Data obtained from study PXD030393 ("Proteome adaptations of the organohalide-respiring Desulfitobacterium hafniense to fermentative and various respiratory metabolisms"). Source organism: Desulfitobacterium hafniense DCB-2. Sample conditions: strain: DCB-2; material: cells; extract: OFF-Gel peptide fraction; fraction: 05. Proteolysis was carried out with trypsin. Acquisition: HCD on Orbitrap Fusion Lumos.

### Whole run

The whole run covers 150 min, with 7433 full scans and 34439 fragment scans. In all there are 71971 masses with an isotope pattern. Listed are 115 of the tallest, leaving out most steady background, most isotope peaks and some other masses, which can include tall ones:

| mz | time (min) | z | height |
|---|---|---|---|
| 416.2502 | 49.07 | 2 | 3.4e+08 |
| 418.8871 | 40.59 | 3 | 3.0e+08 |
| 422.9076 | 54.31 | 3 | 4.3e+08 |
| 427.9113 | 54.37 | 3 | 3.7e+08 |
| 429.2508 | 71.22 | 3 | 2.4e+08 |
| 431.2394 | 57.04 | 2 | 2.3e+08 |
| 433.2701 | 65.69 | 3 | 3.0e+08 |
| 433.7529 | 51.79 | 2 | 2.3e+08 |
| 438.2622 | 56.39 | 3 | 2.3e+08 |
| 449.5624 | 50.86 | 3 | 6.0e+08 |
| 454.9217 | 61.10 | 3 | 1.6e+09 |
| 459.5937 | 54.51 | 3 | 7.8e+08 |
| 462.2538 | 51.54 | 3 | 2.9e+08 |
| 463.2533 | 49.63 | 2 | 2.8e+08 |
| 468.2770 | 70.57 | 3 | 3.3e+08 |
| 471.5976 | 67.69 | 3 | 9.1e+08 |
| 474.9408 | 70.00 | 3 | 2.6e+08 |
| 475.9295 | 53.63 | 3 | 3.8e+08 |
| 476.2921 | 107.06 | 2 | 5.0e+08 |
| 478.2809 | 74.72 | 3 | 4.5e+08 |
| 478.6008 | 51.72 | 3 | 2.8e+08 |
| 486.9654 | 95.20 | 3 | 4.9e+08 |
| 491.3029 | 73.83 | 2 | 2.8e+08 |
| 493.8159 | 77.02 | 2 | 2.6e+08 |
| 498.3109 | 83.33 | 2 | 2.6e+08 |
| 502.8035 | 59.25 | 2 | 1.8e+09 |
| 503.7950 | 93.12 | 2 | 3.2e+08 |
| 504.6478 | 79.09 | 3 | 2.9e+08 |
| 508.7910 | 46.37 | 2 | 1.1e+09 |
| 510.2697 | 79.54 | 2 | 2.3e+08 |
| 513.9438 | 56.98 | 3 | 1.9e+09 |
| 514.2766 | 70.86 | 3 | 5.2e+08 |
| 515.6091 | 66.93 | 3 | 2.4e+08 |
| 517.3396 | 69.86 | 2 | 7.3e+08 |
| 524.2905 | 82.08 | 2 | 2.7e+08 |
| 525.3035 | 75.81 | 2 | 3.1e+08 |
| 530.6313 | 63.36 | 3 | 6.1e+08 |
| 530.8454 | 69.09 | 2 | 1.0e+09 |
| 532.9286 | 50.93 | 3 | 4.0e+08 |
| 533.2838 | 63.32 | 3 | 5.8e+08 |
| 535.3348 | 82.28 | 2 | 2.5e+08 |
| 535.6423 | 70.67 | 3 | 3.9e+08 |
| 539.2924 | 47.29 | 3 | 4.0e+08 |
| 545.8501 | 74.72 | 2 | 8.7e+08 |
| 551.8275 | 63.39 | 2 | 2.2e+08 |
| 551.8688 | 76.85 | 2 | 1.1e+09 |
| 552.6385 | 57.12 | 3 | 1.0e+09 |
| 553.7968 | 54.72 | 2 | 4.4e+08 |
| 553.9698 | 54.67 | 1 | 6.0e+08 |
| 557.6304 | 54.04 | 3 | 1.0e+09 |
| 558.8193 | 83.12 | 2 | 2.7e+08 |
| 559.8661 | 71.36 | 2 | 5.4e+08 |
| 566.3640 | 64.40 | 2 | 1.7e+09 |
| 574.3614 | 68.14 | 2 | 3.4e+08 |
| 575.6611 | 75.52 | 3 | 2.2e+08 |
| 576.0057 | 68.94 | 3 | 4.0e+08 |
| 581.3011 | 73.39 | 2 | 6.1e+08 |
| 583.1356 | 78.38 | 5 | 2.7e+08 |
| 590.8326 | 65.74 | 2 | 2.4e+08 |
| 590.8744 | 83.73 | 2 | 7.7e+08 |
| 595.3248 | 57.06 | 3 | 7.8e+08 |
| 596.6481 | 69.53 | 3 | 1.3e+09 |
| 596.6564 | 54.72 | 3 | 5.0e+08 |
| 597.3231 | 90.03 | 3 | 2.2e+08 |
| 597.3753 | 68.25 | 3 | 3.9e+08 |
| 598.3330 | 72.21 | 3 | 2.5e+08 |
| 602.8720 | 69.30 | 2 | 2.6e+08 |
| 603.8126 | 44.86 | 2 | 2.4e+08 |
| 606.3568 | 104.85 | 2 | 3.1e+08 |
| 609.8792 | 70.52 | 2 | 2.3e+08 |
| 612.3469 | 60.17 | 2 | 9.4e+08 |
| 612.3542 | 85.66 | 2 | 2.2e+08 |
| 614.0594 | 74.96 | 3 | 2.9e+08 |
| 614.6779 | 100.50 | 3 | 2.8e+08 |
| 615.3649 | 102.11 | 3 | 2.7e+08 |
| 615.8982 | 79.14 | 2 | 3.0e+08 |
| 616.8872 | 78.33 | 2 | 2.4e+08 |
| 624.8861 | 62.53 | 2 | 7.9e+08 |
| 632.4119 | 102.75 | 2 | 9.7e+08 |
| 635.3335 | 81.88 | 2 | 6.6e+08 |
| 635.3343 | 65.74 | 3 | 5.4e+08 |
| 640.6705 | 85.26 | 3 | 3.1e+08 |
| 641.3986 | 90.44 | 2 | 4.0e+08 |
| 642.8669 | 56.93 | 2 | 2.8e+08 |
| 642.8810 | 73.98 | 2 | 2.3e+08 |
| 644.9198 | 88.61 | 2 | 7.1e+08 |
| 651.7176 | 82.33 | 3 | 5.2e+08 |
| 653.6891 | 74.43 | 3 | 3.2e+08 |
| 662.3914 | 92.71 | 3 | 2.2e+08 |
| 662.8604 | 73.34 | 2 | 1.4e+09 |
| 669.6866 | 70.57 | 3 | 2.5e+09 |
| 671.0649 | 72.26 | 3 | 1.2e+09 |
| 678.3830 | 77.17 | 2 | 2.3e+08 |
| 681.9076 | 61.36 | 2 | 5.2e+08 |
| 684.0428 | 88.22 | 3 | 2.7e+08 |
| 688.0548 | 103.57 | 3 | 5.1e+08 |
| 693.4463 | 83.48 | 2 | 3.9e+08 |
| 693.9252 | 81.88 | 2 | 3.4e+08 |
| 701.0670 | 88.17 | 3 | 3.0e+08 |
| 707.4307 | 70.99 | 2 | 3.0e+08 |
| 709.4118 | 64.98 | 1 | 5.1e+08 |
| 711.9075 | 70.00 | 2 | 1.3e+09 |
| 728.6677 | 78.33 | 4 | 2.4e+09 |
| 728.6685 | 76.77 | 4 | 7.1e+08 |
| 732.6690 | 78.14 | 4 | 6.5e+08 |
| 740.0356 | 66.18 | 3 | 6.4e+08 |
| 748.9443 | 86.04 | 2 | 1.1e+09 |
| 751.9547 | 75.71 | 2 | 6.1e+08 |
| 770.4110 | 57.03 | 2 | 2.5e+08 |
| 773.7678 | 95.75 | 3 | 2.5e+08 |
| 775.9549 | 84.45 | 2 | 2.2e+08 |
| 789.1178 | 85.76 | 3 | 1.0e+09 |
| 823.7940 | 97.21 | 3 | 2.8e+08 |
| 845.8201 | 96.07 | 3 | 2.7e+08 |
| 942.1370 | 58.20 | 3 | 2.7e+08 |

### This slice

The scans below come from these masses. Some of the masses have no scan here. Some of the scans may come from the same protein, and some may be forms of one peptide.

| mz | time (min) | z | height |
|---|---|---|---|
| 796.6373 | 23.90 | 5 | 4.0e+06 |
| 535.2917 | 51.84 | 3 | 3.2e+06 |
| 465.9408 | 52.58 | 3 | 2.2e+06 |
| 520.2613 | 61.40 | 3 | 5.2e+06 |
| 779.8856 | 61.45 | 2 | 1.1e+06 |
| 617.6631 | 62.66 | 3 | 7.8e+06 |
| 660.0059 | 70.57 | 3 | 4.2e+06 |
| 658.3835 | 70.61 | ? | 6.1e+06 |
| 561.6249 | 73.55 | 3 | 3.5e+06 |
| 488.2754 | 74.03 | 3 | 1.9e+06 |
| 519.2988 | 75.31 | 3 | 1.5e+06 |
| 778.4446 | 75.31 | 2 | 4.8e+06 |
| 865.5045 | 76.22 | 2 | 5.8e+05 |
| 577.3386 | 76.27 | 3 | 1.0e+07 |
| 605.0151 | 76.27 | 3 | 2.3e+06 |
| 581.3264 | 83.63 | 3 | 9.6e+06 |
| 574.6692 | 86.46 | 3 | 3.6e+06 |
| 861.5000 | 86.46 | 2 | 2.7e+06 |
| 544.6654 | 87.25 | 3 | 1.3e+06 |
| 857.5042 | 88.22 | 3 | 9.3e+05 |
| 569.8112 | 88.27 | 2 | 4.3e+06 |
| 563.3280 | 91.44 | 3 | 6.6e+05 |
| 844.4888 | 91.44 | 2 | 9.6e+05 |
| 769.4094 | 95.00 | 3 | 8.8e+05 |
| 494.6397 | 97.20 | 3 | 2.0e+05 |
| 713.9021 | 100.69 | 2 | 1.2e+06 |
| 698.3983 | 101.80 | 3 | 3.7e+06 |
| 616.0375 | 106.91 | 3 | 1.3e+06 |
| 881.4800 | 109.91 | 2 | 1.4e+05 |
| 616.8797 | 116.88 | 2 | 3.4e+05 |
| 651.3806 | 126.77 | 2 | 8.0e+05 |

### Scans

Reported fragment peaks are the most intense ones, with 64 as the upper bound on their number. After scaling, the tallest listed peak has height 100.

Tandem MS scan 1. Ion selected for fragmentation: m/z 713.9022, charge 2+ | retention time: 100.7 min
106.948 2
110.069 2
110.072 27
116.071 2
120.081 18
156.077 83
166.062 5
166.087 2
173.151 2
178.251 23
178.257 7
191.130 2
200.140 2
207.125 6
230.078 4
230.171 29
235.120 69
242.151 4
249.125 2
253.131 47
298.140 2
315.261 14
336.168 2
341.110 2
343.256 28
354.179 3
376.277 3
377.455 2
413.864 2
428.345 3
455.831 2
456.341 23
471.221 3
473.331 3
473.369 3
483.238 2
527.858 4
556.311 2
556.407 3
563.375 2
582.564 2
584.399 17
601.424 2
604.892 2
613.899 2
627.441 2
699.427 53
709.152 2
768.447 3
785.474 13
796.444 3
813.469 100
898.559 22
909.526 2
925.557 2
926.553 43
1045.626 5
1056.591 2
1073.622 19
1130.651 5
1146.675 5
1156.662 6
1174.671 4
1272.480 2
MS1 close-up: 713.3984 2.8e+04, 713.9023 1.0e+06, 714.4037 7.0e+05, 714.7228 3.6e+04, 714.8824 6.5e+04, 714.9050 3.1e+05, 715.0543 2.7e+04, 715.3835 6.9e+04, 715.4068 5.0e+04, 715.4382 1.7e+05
Best match: (+229.16)-ILQDNIFTPH
ID confidence: near certain
Matched peaks:
mz,ion
110.072,immonium H
120.081,immonium F
156.077,y_1
230.078,DN internal
230.171,intact tag
235.120,y_2-18
242.151,LQ internal
249.125,FT internal
253.131,y_2
315.261,a_1
336.168,y_3-18
343.256,b_1
354.179,y_3
428.345,a_2
456.341,b_2
471.221,LQDN internal
483.238,y_4-18
556.407,a_3
584.399,b_3
699.427,b_4
785.474,a_5
796.444,b_5-17
813.469,b_5
898.559,a_6
909.526,b_6-17
926.553,b_6
1045.626,a_7
1056.591,b_7-17
1073.622,b_7
1146.675,a_8
1156.662,b_8-18
1174.671,b_8

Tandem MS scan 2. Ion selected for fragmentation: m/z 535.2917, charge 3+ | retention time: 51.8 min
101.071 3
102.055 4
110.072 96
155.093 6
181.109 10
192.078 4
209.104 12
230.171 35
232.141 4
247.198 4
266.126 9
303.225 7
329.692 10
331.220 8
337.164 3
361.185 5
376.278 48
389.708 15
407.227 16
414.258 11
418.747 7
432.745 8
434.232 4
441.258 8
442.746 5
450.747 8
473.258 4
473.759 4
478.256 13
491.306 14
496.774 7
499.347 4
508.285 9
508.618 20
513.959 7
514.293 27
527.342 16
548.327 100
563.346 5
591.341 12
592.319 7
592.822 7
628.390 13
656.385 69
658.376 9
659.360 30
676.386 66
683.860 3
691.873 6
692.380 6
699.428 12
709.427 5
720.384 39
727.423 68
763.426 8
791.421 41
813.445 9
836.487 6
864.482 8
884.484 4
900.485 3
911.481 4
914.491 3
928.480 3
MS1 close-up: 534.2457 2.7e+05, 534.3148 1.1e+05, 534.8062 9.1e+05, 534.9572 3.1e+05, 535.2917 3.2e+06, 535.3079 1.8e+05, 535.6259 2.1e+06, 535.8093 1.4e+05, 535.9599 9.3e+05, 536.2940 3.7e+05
Best match: (+229.16)-TM(+15.99)LEAHQGDK(+229.16)
ID confidence: near certain
Matched peaks:
mz,ion
101.071,immonium Q
102.055,immonium E
110.072,immonium H
181.109,AH-28 internal
209.104,AH internal
230.171,intact tag
266.126,HQ internal
303.225,a_1
329.692,y_4-18^2
331.220,b_1
337.164,AHQ internal
376.278,y_1
407.227,y_5^2
414.258,b_2-64
434.232,y_6-17^2
442.746,y_6^2
478.256,b_2
491.306,y_2
513.959,precursor-64^3
527.342,b_3-64
548.327,y_3
563.346,a_3
591.341,b_3
656.385,b_4-64
658.376,y_4-18
659.360,y_4-17
676.386,y_4
720.384,b_4
727.423,b_5-64
763.426,a_5
791.421,b_5
813.445,y_5
864.482,b_6-64
884.484,y_6
900.485,a_6
928.480,b_6

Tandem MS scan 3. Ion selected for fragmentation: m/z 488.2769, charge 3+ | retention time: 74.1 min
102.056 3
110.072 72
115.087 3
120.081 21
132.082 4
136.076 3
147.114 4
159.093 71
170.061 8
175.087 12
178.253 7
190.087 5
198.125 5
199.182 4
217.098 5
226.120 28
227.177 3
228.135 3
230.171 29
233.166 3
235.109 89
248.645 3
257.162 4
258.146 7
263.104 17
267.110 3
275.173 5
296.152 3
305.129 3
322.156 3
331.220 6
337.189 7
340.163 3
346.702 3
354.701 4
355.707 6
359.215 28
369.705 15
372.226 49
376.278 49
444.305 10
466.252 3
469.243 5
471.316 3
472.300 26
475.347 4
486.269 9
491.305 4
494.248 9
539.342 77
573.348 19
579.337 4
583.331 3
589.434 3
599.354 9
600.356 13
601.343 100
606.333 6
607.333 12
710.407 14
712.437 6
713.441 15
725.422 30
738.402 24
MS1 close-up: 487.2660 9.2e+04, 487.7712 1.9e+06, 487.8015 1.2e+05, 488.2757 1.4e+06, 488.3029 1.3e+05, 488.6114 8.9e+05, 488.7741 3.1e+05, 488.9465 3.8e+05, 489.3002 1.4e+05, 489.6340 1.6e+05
Best match: (+229.16)-EIEHWYK(+229.16)
ID confidence: near certain
Matched peaks:
mz,ion
102.056,immonium E
110.072,immonium H
136.076,immonium Y
159.093,immonium W
230.171,intact tag
267.110,EH internal
331.220,a_1
354.701,y_3-17^2
359.215,b_1
369.705,b_4^2
376.278,y_1
444.305,a_2
472.300,b_2
539.342,y_2
573.348,a_3
583.331,b_3-18
601.343,b_3
710.407,a_4
725.422,y_3
738.402,b_4

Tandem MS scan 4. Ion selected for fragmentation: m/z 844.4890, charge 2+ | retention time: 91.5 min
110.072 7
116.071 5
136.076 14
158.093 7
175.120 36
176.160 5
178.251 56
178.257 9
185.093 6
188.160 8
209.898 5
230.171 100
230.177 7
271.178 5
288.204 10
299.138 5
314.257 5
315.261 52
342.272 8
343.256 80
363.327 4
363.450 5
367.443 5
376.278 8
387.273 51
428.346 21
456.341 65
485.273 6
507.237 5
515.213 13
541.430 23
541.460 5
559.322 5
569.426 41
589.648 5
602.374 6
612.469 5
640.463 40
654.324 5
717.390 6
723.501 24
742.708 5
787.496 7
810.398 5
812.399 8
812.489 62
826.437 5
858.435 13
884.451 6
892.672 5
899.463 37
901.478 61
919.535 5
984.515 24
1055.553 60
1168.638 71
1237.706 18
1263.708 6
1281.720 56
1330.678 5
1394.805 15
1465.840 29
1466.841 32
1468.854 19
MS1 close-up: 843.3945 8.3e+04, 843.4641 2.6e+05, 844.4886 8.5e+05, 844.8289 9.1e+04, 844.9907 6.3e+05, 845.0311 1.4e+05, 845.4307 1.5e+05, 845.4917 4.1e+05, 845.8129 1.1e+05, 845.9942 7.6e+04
Best match: (+229.16)-IIIAM(+15.99)PSASGDVIR
ID confidence: near certain
Matched peaks:
mz,ion
158.093,y_1-17
175.120,y_1
185.093,PS internal
230.171,intact tag
271.178,y_2-17
288.204,y_2
315.261,a_1
343.256,b_1
387.273,y_3
428.346,a_2
456.341,b_2
485.273,y_4-17
515.213,PSASGD internal
541.430,a_3
559.322,y_5
569.426,b_3
612.469,a_4
640.463,b_4
717.390,y_7
723.501,b_5-64
787.496,b_5
812.489,precursor-64^2
884.451,y_9-17
901.478,y_9
984.515,y_10-64
1055.553,y_11-64
1168.638,y_12-64
1237.706,b_11-64
1281.720,y_13-64

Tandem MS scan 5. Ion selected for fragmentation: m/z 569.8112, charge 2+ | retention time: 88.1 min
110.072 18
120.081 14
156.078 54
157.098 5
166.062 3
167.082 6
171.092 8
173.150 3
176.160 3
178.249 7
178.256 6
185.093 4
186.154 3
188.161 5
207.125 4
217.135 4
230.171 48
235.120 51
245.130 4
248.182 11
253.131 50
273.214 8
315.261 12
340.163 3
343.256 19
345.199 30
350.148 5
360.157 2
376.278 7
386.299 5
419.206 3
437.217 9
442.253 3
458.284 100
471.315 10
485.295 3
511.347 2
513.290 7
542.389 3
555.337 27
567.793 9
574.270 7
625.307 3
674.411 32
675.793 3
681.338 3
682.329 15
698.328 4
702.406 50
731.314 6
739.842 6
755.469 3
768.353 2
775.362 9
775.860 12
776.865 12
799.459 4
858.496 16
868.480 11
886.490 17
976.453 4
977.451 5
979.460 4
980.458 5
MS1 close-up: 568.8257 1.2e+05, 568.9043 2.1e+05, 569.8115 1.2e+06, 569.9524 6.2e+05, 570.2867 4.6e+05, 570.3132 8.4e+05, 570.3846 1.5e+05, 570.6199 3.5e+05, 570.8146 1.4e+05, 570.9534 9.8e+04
Best match: (+229.16)-LDPFPSPH
ID confidence: near certain
Matched peaks:
mz,ion
110.072,immonium H
120.081,immonium F
156.078,y_1
157.098,PS-28 internal
167.082,PS-18 internal
185.093,PS internal
217.135,PF-28 internal
230.171,intact tag
235.120,y_2-18
245.130,PF internal
253.131,y_2
315.261,a_1
340.163,y_3
343.256,b_1
360.157,DPF internal
419.206,y_4-18
437.217,y_4
458.284,b_2
555.337,b_3
674.411,a_4
681.338,y_6
702.406,b_4
799.459,b_5
858.496,a_6
868.480,b_6-18
886.490,b_6

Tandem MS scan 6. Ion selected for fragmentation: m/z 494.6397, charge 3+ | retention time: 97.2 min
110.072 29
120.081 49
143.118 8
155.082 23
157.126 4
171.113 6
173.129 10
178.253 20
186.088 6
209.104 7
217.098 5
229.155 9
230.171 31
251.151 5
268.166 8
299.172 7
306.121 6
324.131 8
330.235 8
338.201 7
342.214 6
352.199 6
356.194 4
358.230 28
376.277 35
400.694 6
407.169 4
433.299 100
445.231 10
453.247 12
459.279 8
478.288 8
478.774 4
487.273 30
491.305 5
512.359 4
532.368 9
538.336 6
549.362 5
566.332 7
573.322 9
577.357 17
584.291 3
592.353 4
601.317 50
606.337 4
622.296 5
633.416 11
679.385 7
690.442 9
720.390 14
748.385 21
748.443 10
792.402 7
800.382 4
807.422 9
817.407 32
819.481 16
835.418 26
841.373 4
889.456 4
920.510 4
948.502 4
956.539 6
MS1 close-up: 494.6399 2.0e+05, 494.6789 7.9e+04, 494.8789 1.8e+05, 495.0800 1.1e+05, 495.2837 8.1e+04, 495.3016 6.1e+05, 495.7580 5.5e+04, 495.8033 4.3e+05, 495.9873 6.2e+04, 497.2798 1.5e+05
Best match: (+229.16)-TFVLISTDK(+229.16)
ID confidence: near certain
Matched peaks:
mz,ion
120.081,immonium F
230.171,intact tag
376.277,y_1
478.288,b_2
491.305,y_2
549.362,a_3
577.357,b_3
592.353,y_3
679.385,y_4
690.442,b_4

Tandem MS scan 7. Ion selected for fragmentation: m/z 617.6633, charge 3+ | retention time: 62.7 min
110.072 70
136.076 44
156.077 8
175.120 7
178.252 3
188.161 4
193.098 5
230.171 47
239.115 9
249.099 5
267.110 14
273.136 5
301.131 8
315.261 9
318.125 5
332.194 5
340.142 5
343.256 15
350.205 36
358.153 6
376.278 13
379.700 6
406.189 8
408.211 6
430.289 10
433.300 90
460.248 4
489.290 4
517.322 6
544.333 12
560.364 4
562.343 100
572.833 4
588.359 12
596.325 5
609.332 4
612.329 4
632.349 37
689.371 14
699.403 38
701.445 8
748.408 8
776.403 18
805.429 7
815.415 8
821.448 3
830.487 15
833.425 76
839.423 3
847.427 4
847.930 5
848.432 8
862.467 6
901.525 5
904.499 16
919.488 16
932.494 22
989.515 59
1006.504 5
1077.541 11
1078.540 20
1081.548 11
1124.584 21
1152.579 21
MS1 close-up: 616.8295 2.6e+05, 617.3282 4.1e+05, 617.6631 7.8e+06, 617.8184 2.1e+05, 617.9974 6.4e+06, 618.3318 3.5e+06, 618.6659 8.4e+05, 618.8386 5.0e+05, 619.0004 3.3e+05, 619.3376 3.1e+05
Best match: (+229.16)-LSSDGSGVGYHEGK(+229.16)
ID confidence: near certain
Matched peaks:
mz,ion
110.072,immonium H
136.076,immonium Y
230.171,intact tag
239.115,HE-28 internal
249.099,HE-18 internal
267.110,HE internal
273.136,YH-28 internal
301.131,YH internal
315.261,a_1
343.256,b_1
350.205,y_4^2
358.153,GYH internal
376.278,y_1
430.289,b_2
433.300,y_2
460.248,y_6^2
517.322,b_3
544.333,y_3-18
562.343,y_3
632.349,b_4
689.371,b_5
699.403,y_4
748.408,a_6
776.403,b_6
805.429,a_7
815.415,b_7-18
833.425,b_7
862.467,y_5
904.499,a_8
919.488,y_6
932.494,b_8
989.515,b_9
1124.584,a_10
1152.579,b_10

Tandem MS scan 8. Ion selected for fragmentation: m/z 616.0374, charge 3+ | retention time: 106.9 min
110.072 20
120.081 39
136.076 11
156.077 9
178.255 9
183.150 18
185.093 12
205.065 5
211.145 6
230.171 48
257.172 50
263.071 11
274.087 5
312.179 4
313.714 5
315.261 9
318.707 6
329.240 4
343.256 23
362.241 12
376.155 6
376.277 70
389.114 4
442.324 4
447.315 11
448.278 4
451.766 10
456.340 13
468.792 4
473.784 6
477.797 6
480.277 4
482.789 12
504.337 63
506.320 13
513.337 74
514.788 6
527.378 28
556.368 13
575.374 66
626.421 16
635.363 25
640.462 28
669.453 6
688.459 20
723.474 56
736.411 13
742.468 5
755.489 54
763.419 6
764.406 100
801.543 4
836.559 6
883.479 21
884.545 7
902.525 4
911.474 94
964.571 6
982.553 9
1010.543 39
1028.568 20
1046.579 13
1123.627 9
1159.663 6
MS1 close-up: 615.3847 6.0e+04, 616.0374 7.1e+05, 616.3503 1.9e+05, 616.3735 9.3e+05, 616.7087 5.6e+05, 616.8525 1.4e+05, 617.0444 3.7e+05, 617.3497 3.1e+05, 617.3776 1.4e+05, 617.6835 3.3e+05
Best match: (+229.16)-LYEEFVLPIHK(+229.16)
ID confidence: near certain
Matched peaks:
mz,ion
110.072,immonium H
120.081,immonium F
136.076,immonium Y
183.150,LP-28 internal
211.145,LP internal
230.171,intact tag
257.172,y_2^2
313.714,y_3^2
315.261,a_1
343.256,b_1
362.241,y_4^2
376.277,y_1
506.320,b_2
513.337,y_2
626.421,y_3
635.363,b_3
723.474,y_4
736.411,a_4
764.406,b_4
836.559,y_5
883.479,a_5
911.474,b_5
982.553,a_6
1010.543,b_6
1123.627,b_7

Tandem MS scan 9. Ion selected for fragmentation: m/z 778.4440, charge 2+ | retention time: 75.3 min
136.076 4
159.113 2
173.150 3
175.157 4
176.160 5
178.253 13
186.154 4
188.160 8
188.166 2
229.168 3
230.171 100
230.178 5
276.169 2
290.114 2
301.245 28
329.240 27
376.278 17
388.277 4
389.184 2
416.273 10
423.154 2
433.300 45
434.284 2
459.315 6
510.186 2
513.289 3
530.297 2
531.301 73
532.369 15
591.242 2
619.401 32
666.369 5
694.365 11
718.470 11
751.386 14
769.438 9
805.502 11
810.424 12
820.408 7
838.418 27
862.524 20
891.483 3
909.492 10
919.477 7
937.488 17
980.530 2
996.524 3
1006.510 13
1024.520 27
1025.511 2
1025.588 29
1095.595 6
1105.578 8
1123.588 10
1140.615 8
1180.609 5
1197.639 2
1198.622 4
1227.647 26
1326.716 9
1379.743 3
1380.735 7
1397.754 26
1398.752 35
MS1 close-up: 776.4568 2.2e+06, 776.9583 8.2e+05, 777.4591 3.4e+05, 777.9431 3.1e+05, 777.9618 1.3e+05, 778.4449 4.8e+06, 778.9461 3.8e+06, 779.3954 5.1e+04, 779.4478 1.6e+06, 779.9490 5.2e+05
Best match: (+229.16)-VSDYGSVSVGK(+229.16)
ID confidence: near certain
Matched peaks:
mz,ion
136.076,immonium Y
230.171,intact tag
301.245,a_1
329.240,b_1
376.278,y_1
388.277,a_2
416.273,b_2
423.154,SDYG internal
433.300,y_2
531.301,b_3
532.369,y_3
619.401,y_4
666.369,a_4
694.365,b_4
718.470,y_5
751.386,b_5
769.438,precursor-18^2
805.502,y_6
810.424,a_6
820.408,b_6-18
838.418,b_6
862.524,y_7
909.492,a_7
919.477,b_7-18
937.488,b_7
996.524,a_8
1006.510,b_8-18
1024.520,b_8
1025.588,y_8
1095.595,a_9
1105.578,b_9-18
1123.588,b_9
1140.615,y_9
1180.609,b_10
1227.647,y_10

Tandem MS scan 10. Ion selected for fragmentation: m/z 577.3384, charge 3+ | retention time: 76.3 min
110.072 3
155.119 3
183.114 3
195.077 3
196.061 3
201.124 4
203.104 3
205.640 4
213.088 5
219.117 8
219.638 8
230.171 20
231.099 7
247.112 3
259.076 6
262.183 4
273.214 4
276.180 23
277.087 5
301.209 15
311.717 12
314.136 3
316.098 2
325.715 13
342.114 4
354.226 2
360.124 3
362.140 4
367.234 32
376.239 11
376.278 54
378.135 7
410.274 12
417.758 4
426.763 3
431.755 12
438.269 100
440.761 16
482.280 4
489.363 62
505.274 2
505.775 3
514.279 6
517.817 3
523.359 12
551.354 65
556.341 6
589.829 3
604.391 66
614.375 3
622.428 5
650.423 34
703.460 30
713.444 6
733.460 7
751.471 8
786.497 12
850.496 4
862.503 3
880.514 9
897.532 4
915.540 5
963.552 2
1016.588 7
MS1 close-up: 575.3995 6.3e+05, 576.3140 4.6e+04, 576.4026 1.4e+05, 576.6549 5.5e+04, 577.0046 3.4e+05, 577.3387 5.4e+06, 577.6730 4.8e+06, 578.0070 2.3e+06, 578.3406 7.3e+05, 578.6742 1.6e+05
Best match: (+229.16)-AHLVTEM(+15.99)VDIK(+229.16)
ID confidence: near certain
Matched peaks:
mz,ion
110.072,immonium H
183.114,VT-18 internal
201.124,VT internal
203.104,TE-28 internal
213.088,TE-18 internal
219.117,M(+15.99)V-28 internal
219.638,b_2^2
230.171,intact tag
231.099,TE internal
247.112,M(+15.99)V internal
259.076,EM(+15.99)-18 internal
273.214,a_1
276.180,b_3^2
277.087,EM(+15.99) internal
301.209,b_1
325.715,b_4^2
360.124,TEM(+15.99)-18 internal
362.140,M(+15.99)VD internal
367.234,b_5-18^2
376.239,b_5^2
376.278,y_1
378.135,TEM(+15.99) internal
410.274,a_2
431.755,b_6-18^2
438.269,b_2
440.761,b_6^2
489.363,y_2
505.274,b_7-18^2
505.775,b_7-18^2 13C
514.279,b_7^2
523.359,a_3
551.354,b_3
604.391,y_3
622.428,a_4
650.423,b_4
703.460,y_4
733.460,b_5-18
751.471,b_5
786.497,y_5-64
850.496,y_5
862.503,b_6-18
880.514,b_6
915.540,y_6-64
963.552,b_7-64
1016.588,y_7-64

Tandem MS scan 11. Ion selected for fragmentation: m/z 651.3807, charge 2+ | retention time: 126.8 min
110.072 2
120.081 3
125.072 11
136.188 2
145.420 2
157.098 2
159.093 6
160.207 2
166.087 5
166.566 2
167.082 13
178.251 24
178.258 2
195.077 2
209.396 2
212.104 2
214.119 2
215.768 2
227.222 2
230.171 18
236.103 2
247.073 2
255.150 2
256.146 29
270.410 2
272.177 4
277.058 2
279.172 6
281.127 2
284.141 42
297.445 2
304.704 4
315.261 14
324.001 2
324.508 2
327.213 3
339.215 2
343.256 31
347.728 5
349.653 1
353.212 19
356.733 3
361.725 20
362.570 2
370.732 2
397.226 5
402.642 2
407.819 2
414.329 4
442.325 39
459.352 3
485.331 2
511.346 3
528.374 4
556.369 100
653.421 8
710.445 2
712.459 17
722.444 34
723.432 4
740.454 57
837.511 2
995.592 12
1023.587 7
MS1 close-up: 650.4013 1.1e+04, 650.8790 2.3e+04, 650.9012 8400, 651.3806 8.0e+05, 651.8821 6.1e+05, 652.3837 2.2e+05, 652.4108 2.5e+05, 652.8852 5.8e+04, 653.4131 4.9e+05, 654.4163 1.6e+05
Best match: (+229.16)-IVNPSPWLF
ID confidence: near certain
Matched peaks:
mz,ion
120.081,immonium F
159.093,immonium W
166.087,y_1
212.104,NP internal
214.119,VN internal
230.171,intact tag
256.146,PW-28 internal
279.172,y_2
284.141,PW internal
315.261,a_1
343.256,b_1
397.226,PWL internal
414.329,a_2
442.325,b_2
528.374,a_3
556.369,b_3
653.421,b_4
712.459,a_5
722.444,b_5-18
723.432,b_5-17
740.454,b_5
837.511,b_6
995.592,a_7
1023.587,b_7

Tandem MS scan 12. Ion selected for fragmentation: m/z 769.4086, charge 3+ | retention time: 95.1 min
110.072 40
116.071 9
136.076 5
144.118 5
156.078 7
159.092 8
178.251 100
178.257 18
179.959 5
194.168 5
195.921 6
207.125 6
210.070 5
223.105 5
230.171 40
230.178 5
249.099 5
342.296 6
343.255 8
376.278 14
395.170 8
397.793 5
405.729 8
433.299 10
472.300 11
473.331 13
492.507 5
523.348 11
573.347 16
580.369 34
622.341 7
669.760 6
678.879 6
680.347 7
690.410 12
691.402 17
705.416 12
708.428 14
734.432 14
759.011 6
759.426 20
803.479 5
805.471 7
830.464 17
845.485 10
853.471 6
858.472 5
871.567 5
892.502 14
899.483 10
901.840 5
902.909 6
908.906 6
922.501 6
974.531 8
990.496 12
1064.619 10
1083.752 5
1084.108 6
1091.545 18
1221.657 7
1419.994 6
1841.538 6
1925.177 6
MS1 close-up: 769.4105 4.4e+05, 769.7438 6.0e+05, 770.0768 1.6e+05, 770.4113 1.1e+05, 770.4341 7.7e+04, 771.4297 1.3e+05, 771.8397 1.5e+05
Best match: (+229.16)-LETWAC(+57.02)TIQEHQGFK(+229.16)
ID confidence: near certain
Matched peaks:
mz,ion
110.072,immonium H
159.092,immonium W
230.171,intact tag
343.255,b_1
376.278,y_1
395.170,QEH internal
472.300,b_2
523.348,y_2
573.347,b_3
580.369,y_3
691.402,y_4-17
708.428,y_4
759.426,b_4
830.464,b_5
845.485,y_5
974.531,y_6
990.496,b_6
1091.545,b_7

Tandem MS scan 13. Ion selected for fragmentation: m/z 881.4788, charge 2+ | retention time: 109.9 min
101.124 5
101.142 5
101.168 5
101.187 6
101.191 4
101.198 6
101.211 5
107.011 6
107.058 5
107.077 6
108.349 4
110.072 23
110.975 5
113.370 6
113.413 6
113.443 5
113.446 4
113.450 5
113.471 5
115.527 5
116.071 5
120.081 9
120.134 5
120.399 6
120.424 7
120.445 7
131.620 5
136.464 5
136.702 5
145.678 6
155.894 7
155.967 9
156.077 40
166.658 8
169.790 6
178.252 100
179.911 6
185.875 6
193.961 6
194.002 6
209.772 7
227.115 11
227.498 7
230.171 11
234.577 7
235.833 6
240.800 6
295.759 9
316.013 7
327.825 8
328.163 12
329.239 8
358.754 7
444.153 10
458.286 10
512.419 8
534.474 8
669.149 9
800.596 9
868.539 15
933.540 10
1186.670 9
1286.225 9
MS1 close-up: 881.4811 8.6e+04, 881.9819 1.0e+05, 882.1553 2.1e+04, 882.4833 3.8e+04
Best match: (+229.16)-VELM(+15.99)LTGFNLATAH
ID confidence: toss-up
Matched peaks:
mz,ion
110.072,immonium H
120.081,immonium F
156.077,y_1
227.115,y_2
230.171,intact tag
328.163,y_3
329.239,b_1
458.286,b_2
868.539,b_6-64
1186.670,b_9-64

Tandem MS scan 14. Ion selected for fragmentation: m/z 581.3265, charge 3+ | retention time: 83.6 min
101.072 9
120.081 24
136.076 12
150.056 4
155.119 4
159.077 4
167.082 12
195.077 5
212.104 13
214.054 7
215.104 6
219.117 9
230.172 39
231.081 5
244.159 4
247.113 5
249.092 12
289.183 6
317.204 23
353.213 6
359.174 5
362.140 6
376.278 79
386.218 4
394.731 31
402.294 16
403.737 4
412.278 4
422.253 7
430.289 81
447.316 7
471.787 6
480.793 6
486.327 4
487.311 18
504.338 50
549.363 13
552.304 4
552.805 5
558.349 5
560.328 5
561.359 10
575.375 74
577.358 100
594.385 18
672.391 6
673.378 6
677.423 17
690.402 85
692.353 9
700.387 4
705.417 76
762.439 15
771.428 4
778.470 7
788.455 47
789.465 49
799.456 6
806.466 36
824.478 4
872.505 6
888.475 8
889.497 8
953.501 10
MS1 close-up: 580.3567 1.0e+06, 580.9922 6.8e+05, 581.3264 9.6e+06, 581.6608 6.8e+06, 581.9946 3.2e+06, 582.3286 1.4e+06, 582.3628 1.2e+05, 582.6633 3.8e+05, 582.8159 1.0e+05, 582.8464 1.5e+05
Best match: (+229.16)-LQSMVTYGEQK(+229.16)
ID confidence: toss-up
Not ruled out: (+229.16)-LQSMVTGYEQK(+229.16) (long shot)
The peaks leave doubt about the order of one residue pair.
Matched peaks (first sequence):
mz,ion
101.072,immonium Q
136.076,immonium Y
230.172,intact tag
244.159,y_2-17^2
376.278,y_1
486.327,y_2-18
487.311,y_2-17
504.338,y_2
558.349,b_3
672.391,y_4-18
673.378,y_4-17
690.402,y_4
771.428,b_5-17
788.455,b_5

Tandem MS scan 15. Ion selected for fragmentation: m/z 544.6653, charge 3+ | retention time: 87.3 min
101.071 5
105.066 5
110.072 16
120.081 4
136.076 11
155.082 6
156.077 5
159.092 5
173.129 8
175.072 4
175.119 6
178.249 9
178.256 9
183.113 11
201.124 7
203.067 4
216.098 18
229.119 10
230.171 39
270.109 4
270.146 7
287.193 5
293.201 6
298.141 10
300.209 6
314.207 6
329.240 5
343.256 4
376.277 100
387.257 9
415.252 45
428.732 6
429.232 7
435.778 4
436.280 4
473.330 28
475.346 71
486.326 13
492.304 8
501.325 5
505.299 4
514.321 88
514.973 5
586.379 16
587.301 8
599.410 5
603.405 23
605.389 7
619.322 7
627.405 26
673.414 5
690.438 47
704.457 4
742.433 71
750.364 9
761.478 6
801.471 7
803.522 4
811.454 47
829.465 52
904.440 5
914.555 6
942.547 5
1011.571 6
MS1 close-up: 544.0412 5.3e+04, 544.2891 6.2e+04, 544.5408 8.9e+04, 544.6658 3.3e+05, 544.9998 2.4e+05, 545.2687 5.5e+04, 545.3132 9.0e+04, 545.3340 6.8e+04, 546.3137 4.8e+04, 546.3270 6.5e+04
Best match: (+229.16)-GQVIDSLSQVK(+229.16)
ID confidence: near certain
Matched peaks:
mz,ion
101.071,immonium Q
173.129,SL-28 internal
175.072,DS-28 internal
183.113,SL-18 internal
201.124,SL internal
203.067,DS internal
216.098,SQ internal
229.119,ID internal
230.171,intact tag
287.193,b_1
376.277,y_1
387.257,a_2
415.252,b_2
475.346,y_2
486.326,a_3
514.321,b_3
586.379,y_3-17
599.410,a_4
603.405,y_3
627.405,b_4
673.414,y_4-17
690.438,y_4
742.433,b_5
801.471,a_6
803.522,y_5
811.454,b_6-18
829.465,b_6
914.555,a_7
942.547,b_7
1011.571,b_8-18

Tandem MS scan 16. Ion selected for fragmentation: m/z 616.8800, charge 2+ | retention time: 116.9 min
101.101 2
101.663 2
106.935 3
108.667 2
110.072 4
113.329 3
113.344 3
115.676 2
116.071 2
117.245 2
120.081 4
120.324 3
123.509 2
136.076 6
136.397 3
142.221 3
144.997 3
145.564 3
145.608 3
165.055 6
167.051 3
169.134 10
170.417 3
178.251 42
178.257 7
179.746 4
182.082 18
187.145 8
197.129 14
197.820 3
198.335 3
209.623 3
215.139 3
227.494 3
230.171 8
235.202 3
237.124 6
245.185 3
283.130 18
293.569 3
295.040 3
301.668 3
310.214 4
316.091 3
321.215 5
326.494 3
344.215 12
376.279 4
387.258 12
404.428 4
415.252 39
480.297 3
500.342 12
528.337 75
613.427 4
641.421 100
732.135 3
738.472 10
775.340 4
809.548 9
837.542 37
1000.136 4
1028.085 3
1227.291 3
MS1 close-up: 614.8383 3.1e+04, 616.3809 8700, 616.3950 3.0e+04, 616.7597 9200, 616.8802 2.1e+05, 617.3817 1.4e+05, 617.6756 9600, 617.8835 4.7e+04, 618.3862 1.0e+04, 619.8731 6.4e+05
Best match: (+229.16)-NAILPVITY
ID confidence: near certain
Matched peaks:
mz,ion
136.076,immonium Y
169.134,PV-28 internal
182.082,y_1
187.145,IT-28 internal
197.129,PV internal
215.139,IT internal
230.171,intact tag
283.130,y_2
310.214,LPV internal
344.215,b_1
387.258,a_2
415.252,b_2
500.342,a_3
528.337,b_3
613.427,a_4
641.421,b_4
738.472,b_5
809.548,a_6
837.542,b_6

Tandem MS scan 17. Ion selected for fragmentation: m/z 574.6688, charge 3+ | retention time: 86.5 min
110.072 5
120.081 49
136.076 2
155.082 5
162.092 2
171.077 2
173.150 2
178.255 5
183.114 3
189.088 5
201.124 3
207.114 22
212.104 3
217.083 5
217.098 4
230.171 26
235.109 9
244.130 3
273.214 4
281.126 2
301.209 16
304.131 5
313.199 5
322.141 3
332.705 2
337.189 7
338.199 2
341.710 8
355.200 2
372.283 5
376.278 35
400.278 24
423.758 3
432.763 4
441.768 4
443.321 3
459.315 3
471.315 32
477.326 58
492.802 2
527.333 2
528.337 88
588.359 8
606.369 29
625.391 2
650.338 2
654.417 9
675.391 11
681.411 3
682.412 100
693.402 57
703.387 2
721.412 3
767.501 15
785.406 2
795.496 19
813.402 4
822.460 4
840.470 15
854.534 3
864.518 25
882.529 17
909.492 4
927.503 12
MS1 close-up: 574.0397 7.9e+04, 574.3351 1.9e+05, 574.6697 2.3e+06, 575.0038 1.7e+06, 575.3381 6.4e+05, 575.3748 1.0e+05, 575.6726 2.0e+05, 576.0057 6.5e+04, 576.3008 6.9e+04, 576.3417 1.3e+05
Best match: (+229.16)-AVAGPGLSFSETK(+229.16)
ID confidence: near certain
Matched peaks:
mz,ion
120.081,immonium F
155.082,GP internal
183.114,LS-18 internal
189.088,SE-28 internal
201.124,LS internal
207.114,SF-28 internal
212.104,GPG internal
217.083,SE internal
217.098,SF-18 internal
230.171,intact tag
235.109,SF internal
273.214,a_1
301.209,b_1
304.131,SFS-18 internal
322.141,SFS internal
338.199,y_4-18^2
355.200,PGLS internal
372.283,a_2
376.278,y_1
400.278,b_2
443.321,a_3
459.315,y_2-18
471.315,b_3
477.326,y_2
528.337,b_4
588.359,y_3-18
606.369,y_3
625.391,b_5
654.417,a_6
675.391,y_4-18
682.412,b_6
693.402,y_4
767.501,a_7
795.496,b_7
822.460,y_5-18
840.470,y_5
854.534,a_8
864.518,b_8-18
882.529,b_8
909.492,y_6-18
927.503,y_6

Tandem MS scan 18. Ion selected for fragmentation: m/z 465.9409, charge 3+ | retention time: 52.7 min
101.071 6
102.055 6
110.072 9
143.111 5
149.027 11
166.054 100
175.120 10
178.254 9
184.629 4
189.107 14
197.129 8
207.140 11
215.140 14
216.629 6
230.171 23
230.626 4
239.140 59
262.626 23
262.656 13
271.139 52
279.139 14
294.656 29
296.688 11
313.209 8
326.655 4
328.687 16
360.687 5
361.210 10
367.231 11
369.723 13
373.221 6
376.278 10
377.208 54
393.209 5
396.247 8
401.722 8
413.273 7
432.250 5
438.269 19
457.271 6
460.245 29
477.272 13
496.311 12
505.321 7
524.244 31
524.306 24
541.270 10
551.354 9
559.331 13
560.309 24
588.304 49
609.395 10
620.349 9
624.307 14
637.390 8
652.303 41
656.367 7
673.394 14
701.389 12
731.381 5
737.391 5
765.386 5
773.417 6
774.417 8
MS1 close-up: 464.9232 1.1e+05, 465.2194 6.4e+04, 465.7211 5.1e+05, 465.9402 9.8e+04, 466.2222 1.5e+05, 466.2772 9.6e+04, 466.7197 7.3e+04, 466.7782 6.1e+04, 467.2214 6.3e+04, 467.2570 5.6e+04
Best match: (+229.16)-HALPQDEK(+229.16)
ID confidence: very likely
Matched peaks:
mz,ion
101.071,immonium Q
102.055,immonium E
110.072,immonium H
230.171,intact tag
367.231,b_1
376.278,y_1
438.269,b_2
505.321,y_2
551.354,b_3
620.349,y_3
731.381,y_4-17

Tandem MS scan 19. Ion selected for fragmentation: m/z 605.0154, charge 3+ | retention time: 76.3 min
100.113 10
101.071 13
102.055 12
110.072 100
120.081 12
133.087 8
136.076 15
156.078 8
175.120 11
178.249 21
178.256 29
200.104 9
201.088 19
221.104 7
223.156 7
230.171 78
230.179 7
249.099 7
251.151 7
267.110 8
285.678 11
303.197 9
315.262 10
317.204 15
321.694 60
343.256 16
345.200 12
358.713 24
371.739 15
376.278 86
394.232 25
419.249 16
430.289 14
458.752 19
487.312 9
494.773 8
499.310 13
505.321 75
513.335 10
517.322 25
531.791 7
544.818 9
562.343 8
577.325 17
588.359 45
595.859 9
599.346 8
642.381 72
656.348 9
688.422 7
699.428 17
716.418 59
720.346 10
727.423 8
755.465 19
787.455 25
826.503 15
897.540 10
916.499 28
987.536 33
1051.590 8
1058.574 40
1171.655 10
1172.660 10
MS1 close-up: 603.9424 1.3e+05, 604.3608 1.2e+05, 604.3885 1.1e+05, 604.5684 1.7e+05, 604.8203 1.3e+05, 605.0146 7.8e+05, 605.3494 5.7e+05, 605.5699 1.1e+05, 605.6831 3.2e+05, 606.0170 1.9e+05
Best match: (+229.16)-SISAQAQ(+0.98)AALHEK(+229.16)
ID confidence: near certain
Matched peaks:
mz,ion
101.071,immonium Q
102.055,immonium E
110.072,immonium H
200.104,AQ internal
201.088,AQ(+0.98) internal
223.156,LH-28 internal
230.171,intact tag
249.099,HE-18 internal
251.151,LH internal
267.110,HE internal
317.204,b_1
321.694,y_3^2
376.278,y_1
430.289,b_2
487.312,y_2-18
499.310,b_3-18
505.321,y_2
517.322,b_3
588.359,b_4
642.381,y_3
688.422,a_5
716.418,b_5
755.465,y_4
787.455,b_6
826.503,y_5
897.540,y_6
916.499,b_7
987.536,b_8
1058.574,b_9
1171.655,b_10
1172.660,b_10 13C

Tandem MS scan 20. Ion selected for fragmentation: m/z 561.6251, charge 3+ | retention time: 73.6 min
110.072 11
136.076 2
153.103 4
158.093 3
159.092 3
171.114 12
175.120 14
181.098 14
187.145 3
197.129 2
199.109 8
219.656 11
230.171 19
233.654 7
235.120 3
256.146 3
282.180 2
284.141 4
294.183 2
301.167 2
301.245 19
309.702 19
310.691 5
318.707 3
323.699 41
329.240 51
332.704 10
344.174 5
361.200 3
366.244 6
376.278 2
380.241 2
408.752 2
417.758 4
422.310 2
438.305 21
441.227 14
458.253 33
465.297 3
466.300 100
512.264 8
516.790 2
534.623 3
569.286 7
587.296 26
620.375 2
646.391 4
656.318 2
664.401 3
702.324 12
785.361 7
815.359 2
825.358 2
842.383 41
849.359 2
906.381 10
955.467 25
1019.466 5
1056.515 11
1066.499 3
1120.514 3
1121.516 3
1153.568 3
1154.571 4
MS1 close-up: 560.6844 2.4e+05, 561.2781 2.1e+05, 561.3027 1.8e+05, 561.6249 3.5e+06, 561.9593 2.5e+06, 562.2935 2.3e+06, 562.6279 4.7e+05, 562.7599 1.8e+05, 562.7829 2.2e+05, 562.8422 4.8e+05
Best match: (+229.16)-VHPTLGM(+15.99)DEPWR
ID confidence: near certain
Matched peaks:
mz,ion
110.072,immonium H
158.093,y_1-17
159.092,immonium W
171.114,LG internal
175.120,y_1
181.098,PT-18 internal
199.109,PT internal
230.171,intact tag
233.654,b_2^2
235.120,HP internal
256.146,PW-28 internal
282.180,b_3^2
284.141,PW internal
301.245,a_1
323.699,b_4-18^2
329.240,b_1
332.704,b_4^2
344.174,y_2-17
361.200,y_2
380.241,b_5-18^2
408.752,b_6-18^2
417.758,b_6^2
438.305,a_2
441.227,y_3-17
458.253,y_3
466.300,b_2
569.286,y_4-18
587.296,y_4
646.391,b_4-18
664.401,b_4
702.324,y_5
785.361,y_6-64
842.383,y_7-64
849.359,y_6
906.381,y_7
955.467,y_8-64
1019.466,y_8
1056.515,y_9-64
1120.514,y_9
1121.516,y_9 13C
1153.568,y_10-64
1154.571,y_10-64 13C

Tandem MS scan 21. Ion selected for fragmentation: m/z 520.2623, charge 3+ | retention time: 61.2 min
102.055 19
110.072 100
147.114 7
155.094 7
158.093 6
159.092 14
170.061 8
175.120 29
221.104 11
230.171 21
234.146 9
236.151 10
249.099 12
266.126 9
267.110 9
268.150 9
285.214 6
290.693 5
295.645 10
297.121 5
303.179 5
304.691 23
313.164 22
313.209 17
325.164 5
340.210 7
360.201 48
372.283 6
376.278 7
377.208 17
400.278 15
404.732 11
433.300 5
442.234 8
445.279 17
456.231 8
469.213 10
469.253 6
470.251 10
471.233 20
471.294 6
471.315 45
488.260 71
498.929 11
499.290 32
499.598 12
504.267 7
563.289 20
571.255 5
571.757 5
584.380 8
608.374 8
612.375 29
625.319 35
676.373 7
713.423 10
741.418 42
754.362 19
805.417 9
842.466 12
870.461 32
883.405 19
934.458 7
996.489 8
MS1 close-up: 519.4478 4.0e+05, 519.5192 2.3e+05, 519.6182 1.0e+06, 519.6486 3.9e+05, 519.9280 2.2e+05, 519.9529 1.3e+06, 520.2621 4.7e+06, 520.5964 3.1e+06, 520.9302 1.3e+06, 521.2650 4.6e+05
Best match: (+229.16)-M(+15.99)WLEEHQGQR
ID confidence: near certain
Matched peaks:
mz,ion
102.055,immonium E
110.072,immonium H
158.093,y_1-17
159.092,immonium W
175.120,y_1
230.171,intact tag
249.099,EH-18 internal
266.126,HQ internal
267.110,EH internal
303.179,y_2
313.164,y_5^2
360.201,y_3
377.208,b_1
470.251,y_4-18
471.233,y_4-17
488.260,y_4
498.929,precursor-64^3
499.290,b_2-64
563.289,b_2
612.375,b_3-64
625.319,y_5
676.373,b_3
741.418,b_4-64
754.362,y_6
805.417,b_4
870.461,b_5-64
883.405,y_7
934.458,b_5
996.489,y_8

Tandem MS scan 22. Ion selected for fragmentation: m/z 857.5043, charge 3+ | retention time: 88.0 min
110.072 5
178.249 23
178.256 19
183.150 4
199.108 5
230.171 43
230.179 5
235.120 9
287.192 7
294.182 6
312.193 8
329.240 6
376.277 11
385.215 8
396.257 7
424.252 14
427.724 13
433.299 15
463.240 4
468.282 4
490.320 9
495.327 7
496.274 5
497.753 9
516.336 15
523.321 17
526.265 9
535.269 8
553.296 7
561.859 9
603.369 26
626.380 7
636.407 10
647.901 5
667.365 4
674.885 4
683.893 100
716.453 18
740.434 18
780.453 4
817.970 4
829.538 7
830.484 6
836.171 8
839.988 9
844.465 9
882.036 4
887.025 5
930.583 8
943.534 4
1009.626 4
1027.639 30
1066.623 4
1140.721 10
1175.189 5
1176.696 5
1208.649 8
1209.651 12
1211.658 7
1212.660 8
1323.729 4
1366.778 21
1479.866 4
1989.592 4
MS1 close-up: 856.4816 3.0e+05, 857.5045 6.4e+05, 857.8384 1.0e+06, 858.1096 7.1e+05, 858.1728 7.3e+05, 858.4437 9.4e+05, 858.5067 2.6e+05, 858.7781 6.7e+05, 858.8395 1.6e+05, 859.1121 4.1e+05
Best match: (+229.16)-GHVIK(+229.16)EEDIPTLLSM(+15.99)GK(+229.16)
ID confidence: near certain
Matched peaks:
mz,ion
110.072,immonium H
230.171,intact tag
287.192,b_1
294.182,IPT-18 internal
312.193,IPT internal
376.277,y_1
396.257,a_2
424.252,b_2
433.299,y_2
495.327,a_3
516.336,y_3-64
523.321,b_3
561.859,b_6^2
603.369,y_4-64
626.380,b_7^2
636.407,b_4
667.365,y_4
674.885,b_8-18^2
683.893,b_8^2
716.453,y_5-64
740.434,b_9^2
780.453,y_5
829.538,y_6-64
830.484,b_11-18^2
836.171,precursor-64^3
887.025,b_12-18^2
930.583,y_7-64
1027.639,y_8-64
1140.721,y_9-64
1366.778,b_8
1479.866,b_9

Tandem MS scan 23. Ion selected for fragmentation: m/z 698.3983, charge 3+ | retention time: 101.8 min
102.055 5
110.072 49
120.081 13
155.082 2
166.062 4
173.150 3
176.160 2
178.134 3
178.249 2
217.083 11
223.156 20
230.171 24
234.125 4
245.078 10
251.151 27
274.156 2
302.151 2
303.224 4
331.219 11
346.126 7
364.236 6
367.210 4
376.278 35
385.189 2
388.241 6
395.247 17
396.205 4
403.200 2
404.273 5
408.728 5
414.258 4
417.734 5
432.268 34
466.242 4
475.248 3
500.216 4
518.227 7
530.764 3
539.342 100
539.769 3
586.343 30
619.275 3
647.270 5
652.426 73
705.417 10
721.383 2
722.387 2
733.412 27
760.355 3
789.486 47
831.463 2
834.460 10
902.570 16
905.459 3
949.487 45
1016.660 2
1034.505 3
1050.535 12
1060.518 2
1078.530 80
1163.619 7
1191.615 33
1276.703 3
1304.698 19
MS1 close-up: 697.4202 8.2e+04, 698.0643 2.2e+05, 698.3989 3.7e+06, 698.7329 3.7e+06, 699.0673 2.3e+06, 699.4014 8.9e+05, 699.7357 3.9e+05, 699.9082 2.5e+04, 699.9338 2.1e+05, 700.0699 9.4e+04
Best match: (+229.16)-TTPGFTDEIIHLYK(+229.16)
ID confidence: near certain
Matched peaks:
mz,ion
102.055,immonium E
110.072,immonium H
120.081,immonium F
155.082,PG internal
217.083,TD internal
223.156,IH-28 internal
230.171,intact tag
245.078,DE internal
251.151,IH internal
302.151,PGF internal
303.224,a_1
331.219,b_1
346.126,TDE internal
364.236,IIH internal
376.278,y_1
395.247,y_4^2
403.200,TPGF internal
404.273,a_2
414.258,b_2-18
432.268,b_2
518.227,PGFTD internal
539.342,y_2
586.343,b_4
647.270,PGFTDE internal
652.426,y_3
705.417,a_5
721.383,b_11^2
733.412,b_5
789.486,y_4
831.463,y_12^2
834.460,b_6
902.570,y_5
949.487,b_7
1050.535,a_8
1060.518,b_8-18
1078.530,b_8
1163.619,a_9
1191.615,b_9
1276.703,a_10
1304.698,b_10

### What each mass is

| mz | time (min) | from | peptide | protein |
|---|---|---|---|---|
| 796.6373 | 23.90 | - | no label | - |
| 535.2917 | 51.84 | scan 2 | (+229.16)-TM(+15.99)LEAHQGDK(+229.16) | pPIWI-RE three-gene island domain-containing protein (B8FVS5) |
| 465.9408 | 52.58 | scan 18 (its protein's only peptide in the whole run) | (+229.16)-HALPQDEK(+229.16) | MAE-28990/MAE-18760-like HEPN domain-containing protein (B8FVS3) (rests on one peptide) |
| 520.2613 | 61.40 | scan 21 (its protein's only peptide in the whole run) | (+229.16)-M(+15.99)WLEEHQGQR | 4Fe-4S ferredoxin-type domain-containing protein (B8FXG4) (rests on one peptide) |
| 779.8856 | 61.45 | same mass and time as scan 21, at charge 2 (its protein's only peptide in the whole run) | (+229.16)-M(+15.99)WLEEHQGQR | 4Fe-4S ferredoxin-type domain-containing protein (B8FXG4) (rests on one peptide) |
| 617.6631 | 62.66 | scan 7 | (+229.16)-LSSDGSGVGYHEGK(+229.16) | RNA methyltransferase, TrmA family (B8FPA8) |
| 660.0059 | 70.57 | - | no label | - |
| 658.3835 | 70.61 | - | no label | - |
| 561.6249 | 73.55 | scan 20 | (+229.16)-VHPTLGM(+15.99)DEPWR | RNA methyltransferase, TrmA family (B8FPA8) |
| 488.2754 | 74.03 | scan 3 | (+229.16)-EIEHWYK(+229.16) | pPIWI-RE three-gene island domain-containing protein (B8FVS5) |
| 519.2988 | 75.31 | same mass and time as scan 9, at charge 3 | (+229.16)-VSDYGSVSVGK(+229.16) | Anthranilate synthase (B8FVH8) |
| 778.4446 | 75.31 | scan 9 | (+229.16)-VSDYGSVSVGK(+229.16) | Anthranilate synthase (B8FVH8) |
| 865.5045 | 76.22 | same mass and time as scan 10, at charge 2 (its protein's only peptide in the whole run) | (+229.16)-AHLVTEM(+15.99)VDIK(+229.16) | Cob(I)alamin adenosyltransferase (B8FYV8) (rests on one peptide) |
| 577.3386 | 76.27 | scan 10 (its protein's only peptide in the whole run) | (+229.16)-AHLVTEM(+15.99)VDIK(+229.16) | Cob(I)alamin adenosyltransferase (B8FYV8) (rests on one peptide) |
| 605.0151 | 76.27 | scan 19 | (+229.16)-SISAQAQ(+0.98)AALHEK(+229.16) | Binding-protein-dependent transport systems inner membrane component (B8FZY2) |
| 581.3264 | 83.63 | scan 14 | (+229.16)-LQSMVTYGEQK(+229.16) (only a guess) | - |
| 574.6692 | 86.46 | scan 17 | (+229.16)-AVAGPGLSFSETK(+229.16) | Molybdopterin molybdenumtransferase (B8FWH4) |
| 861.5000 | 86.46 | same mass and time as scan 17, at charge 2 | (+229.16)-AVAGPGLSFSETK(+229.16) | Molybdopterin molybdenumtransferase (B8FWH4) |
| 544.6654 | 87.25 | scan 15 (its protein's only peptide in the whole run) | (+229.16)-GQVIDSLSQVK(+229.16) | Uncharacterized protein (B8FWG6) (rests on one peptide) |
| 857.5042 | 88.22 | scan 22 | (+229.16)-GHVIK(+229.16)EEDIPTLLSM(+15.99)GK(+229.16) | Molybdopterin molybdenumtransferase (B8FWH4) |
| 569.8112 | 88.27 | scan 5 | (+229.16)-LDPFPSPH | Anthranilate synthase (B8FVH8) |
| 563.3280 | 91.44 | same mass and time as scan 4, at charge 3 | (+229.16)-IIIAM(+15.99)PSASGDVIR | Polysaccharide biosynthesis protein CapD (B8FWK8) |
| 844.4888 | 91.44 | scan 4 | (+229.16)-IIIAM(+15.99)PSASGDVIR | Polysaccharide biosynthesis protein CapD (B8FWK8) |
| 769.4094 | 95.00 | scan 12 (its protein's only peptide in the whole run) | (+229.16)-LETWAC(+57.02)TIQEHQGFK(+229.16) | Uncharacterized protein (B8FYJ6) (rests on one peptide) |
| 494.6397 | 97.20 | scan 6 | (+229.16)-TFVLISTDK(+229.16) | Polysaccharide biosynthesis protein CapD (B8FWK8) |
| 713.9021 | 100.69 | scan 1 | (+229.16)-ILQDNIFTPH | Polysaccharide biosynthesis protein CapD (B8FWK8) |
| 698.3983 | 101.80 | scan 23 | (+229.16)-TTPGFTDEIIHLYK(+229.16) | NUDIX hydrolase (B8FQ21) |
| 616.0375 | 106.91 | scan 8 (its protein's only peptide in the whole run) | (+229.16)-LYEEFVLPIHK(+229.16) | Methyltransferase MtaA/CmuA family (B8FRW8) (rests on one peptide) |
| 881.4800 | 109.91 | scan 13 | (+229.16)-VELM(+15.99)LTGFNLATAH (only a guess) | pPIWI-RE three-gene island domain-containing protein (B8FVS5), if the peptide is right |
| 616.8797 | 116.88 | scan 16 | (+229.16)-NAILPVITY | Binding-protein-dependent transport systems inner membrane component (B8FZY2) |
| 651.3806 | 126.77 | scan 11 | (+229.16)-IVNPSPWLF | Anthranilate synthase (B8FVH8) |

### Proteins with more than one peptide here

- Scans 1, 4 and 6: 3 peptides of Polysaccharide biosynthesis protein CapD (Dhaf_4505, B8FWK8). These scans cover residues 120-129, 202-215 and 394-402 of its 610 residues.
- Scans 2 and 3: 2 peptides of pPIWI-RE three-gene island domain-containing protein (Dhaf_0646, B8FVS5). These scans cover residues 775-781 and 998-1007 of its 1025 residues. Scan 13 may belong here too.
- Scans 5, 9 and 11: 3 peptides of Anthranilate synthase (Dhaf_4375, B8FVH8). These scans cover residues 10-17, 258-266 and 340-350 of its 477 residues.
- Scans 7 and 20: 2 peptides of RNA methyltransferase, TrmA family (Dhaf_1583, B8FPA8). These scans cover residues 29-42 and 130-141 of its 446 residues.
- Scans 16 and 19: 2 peptides of Binding-protein-dependent transport systems inner membrane component (Dhaf_3020, B8FZY2). These scans cover residues 40-52 and 225-233 of its 305 residues.
- Scans 17 and 22: 2 peptides of Molybdopterin molybdenumtransferase (Dhaf_2761, B8FWH4). These scans cover residues 34-50 and 75-87 of its 340 residues.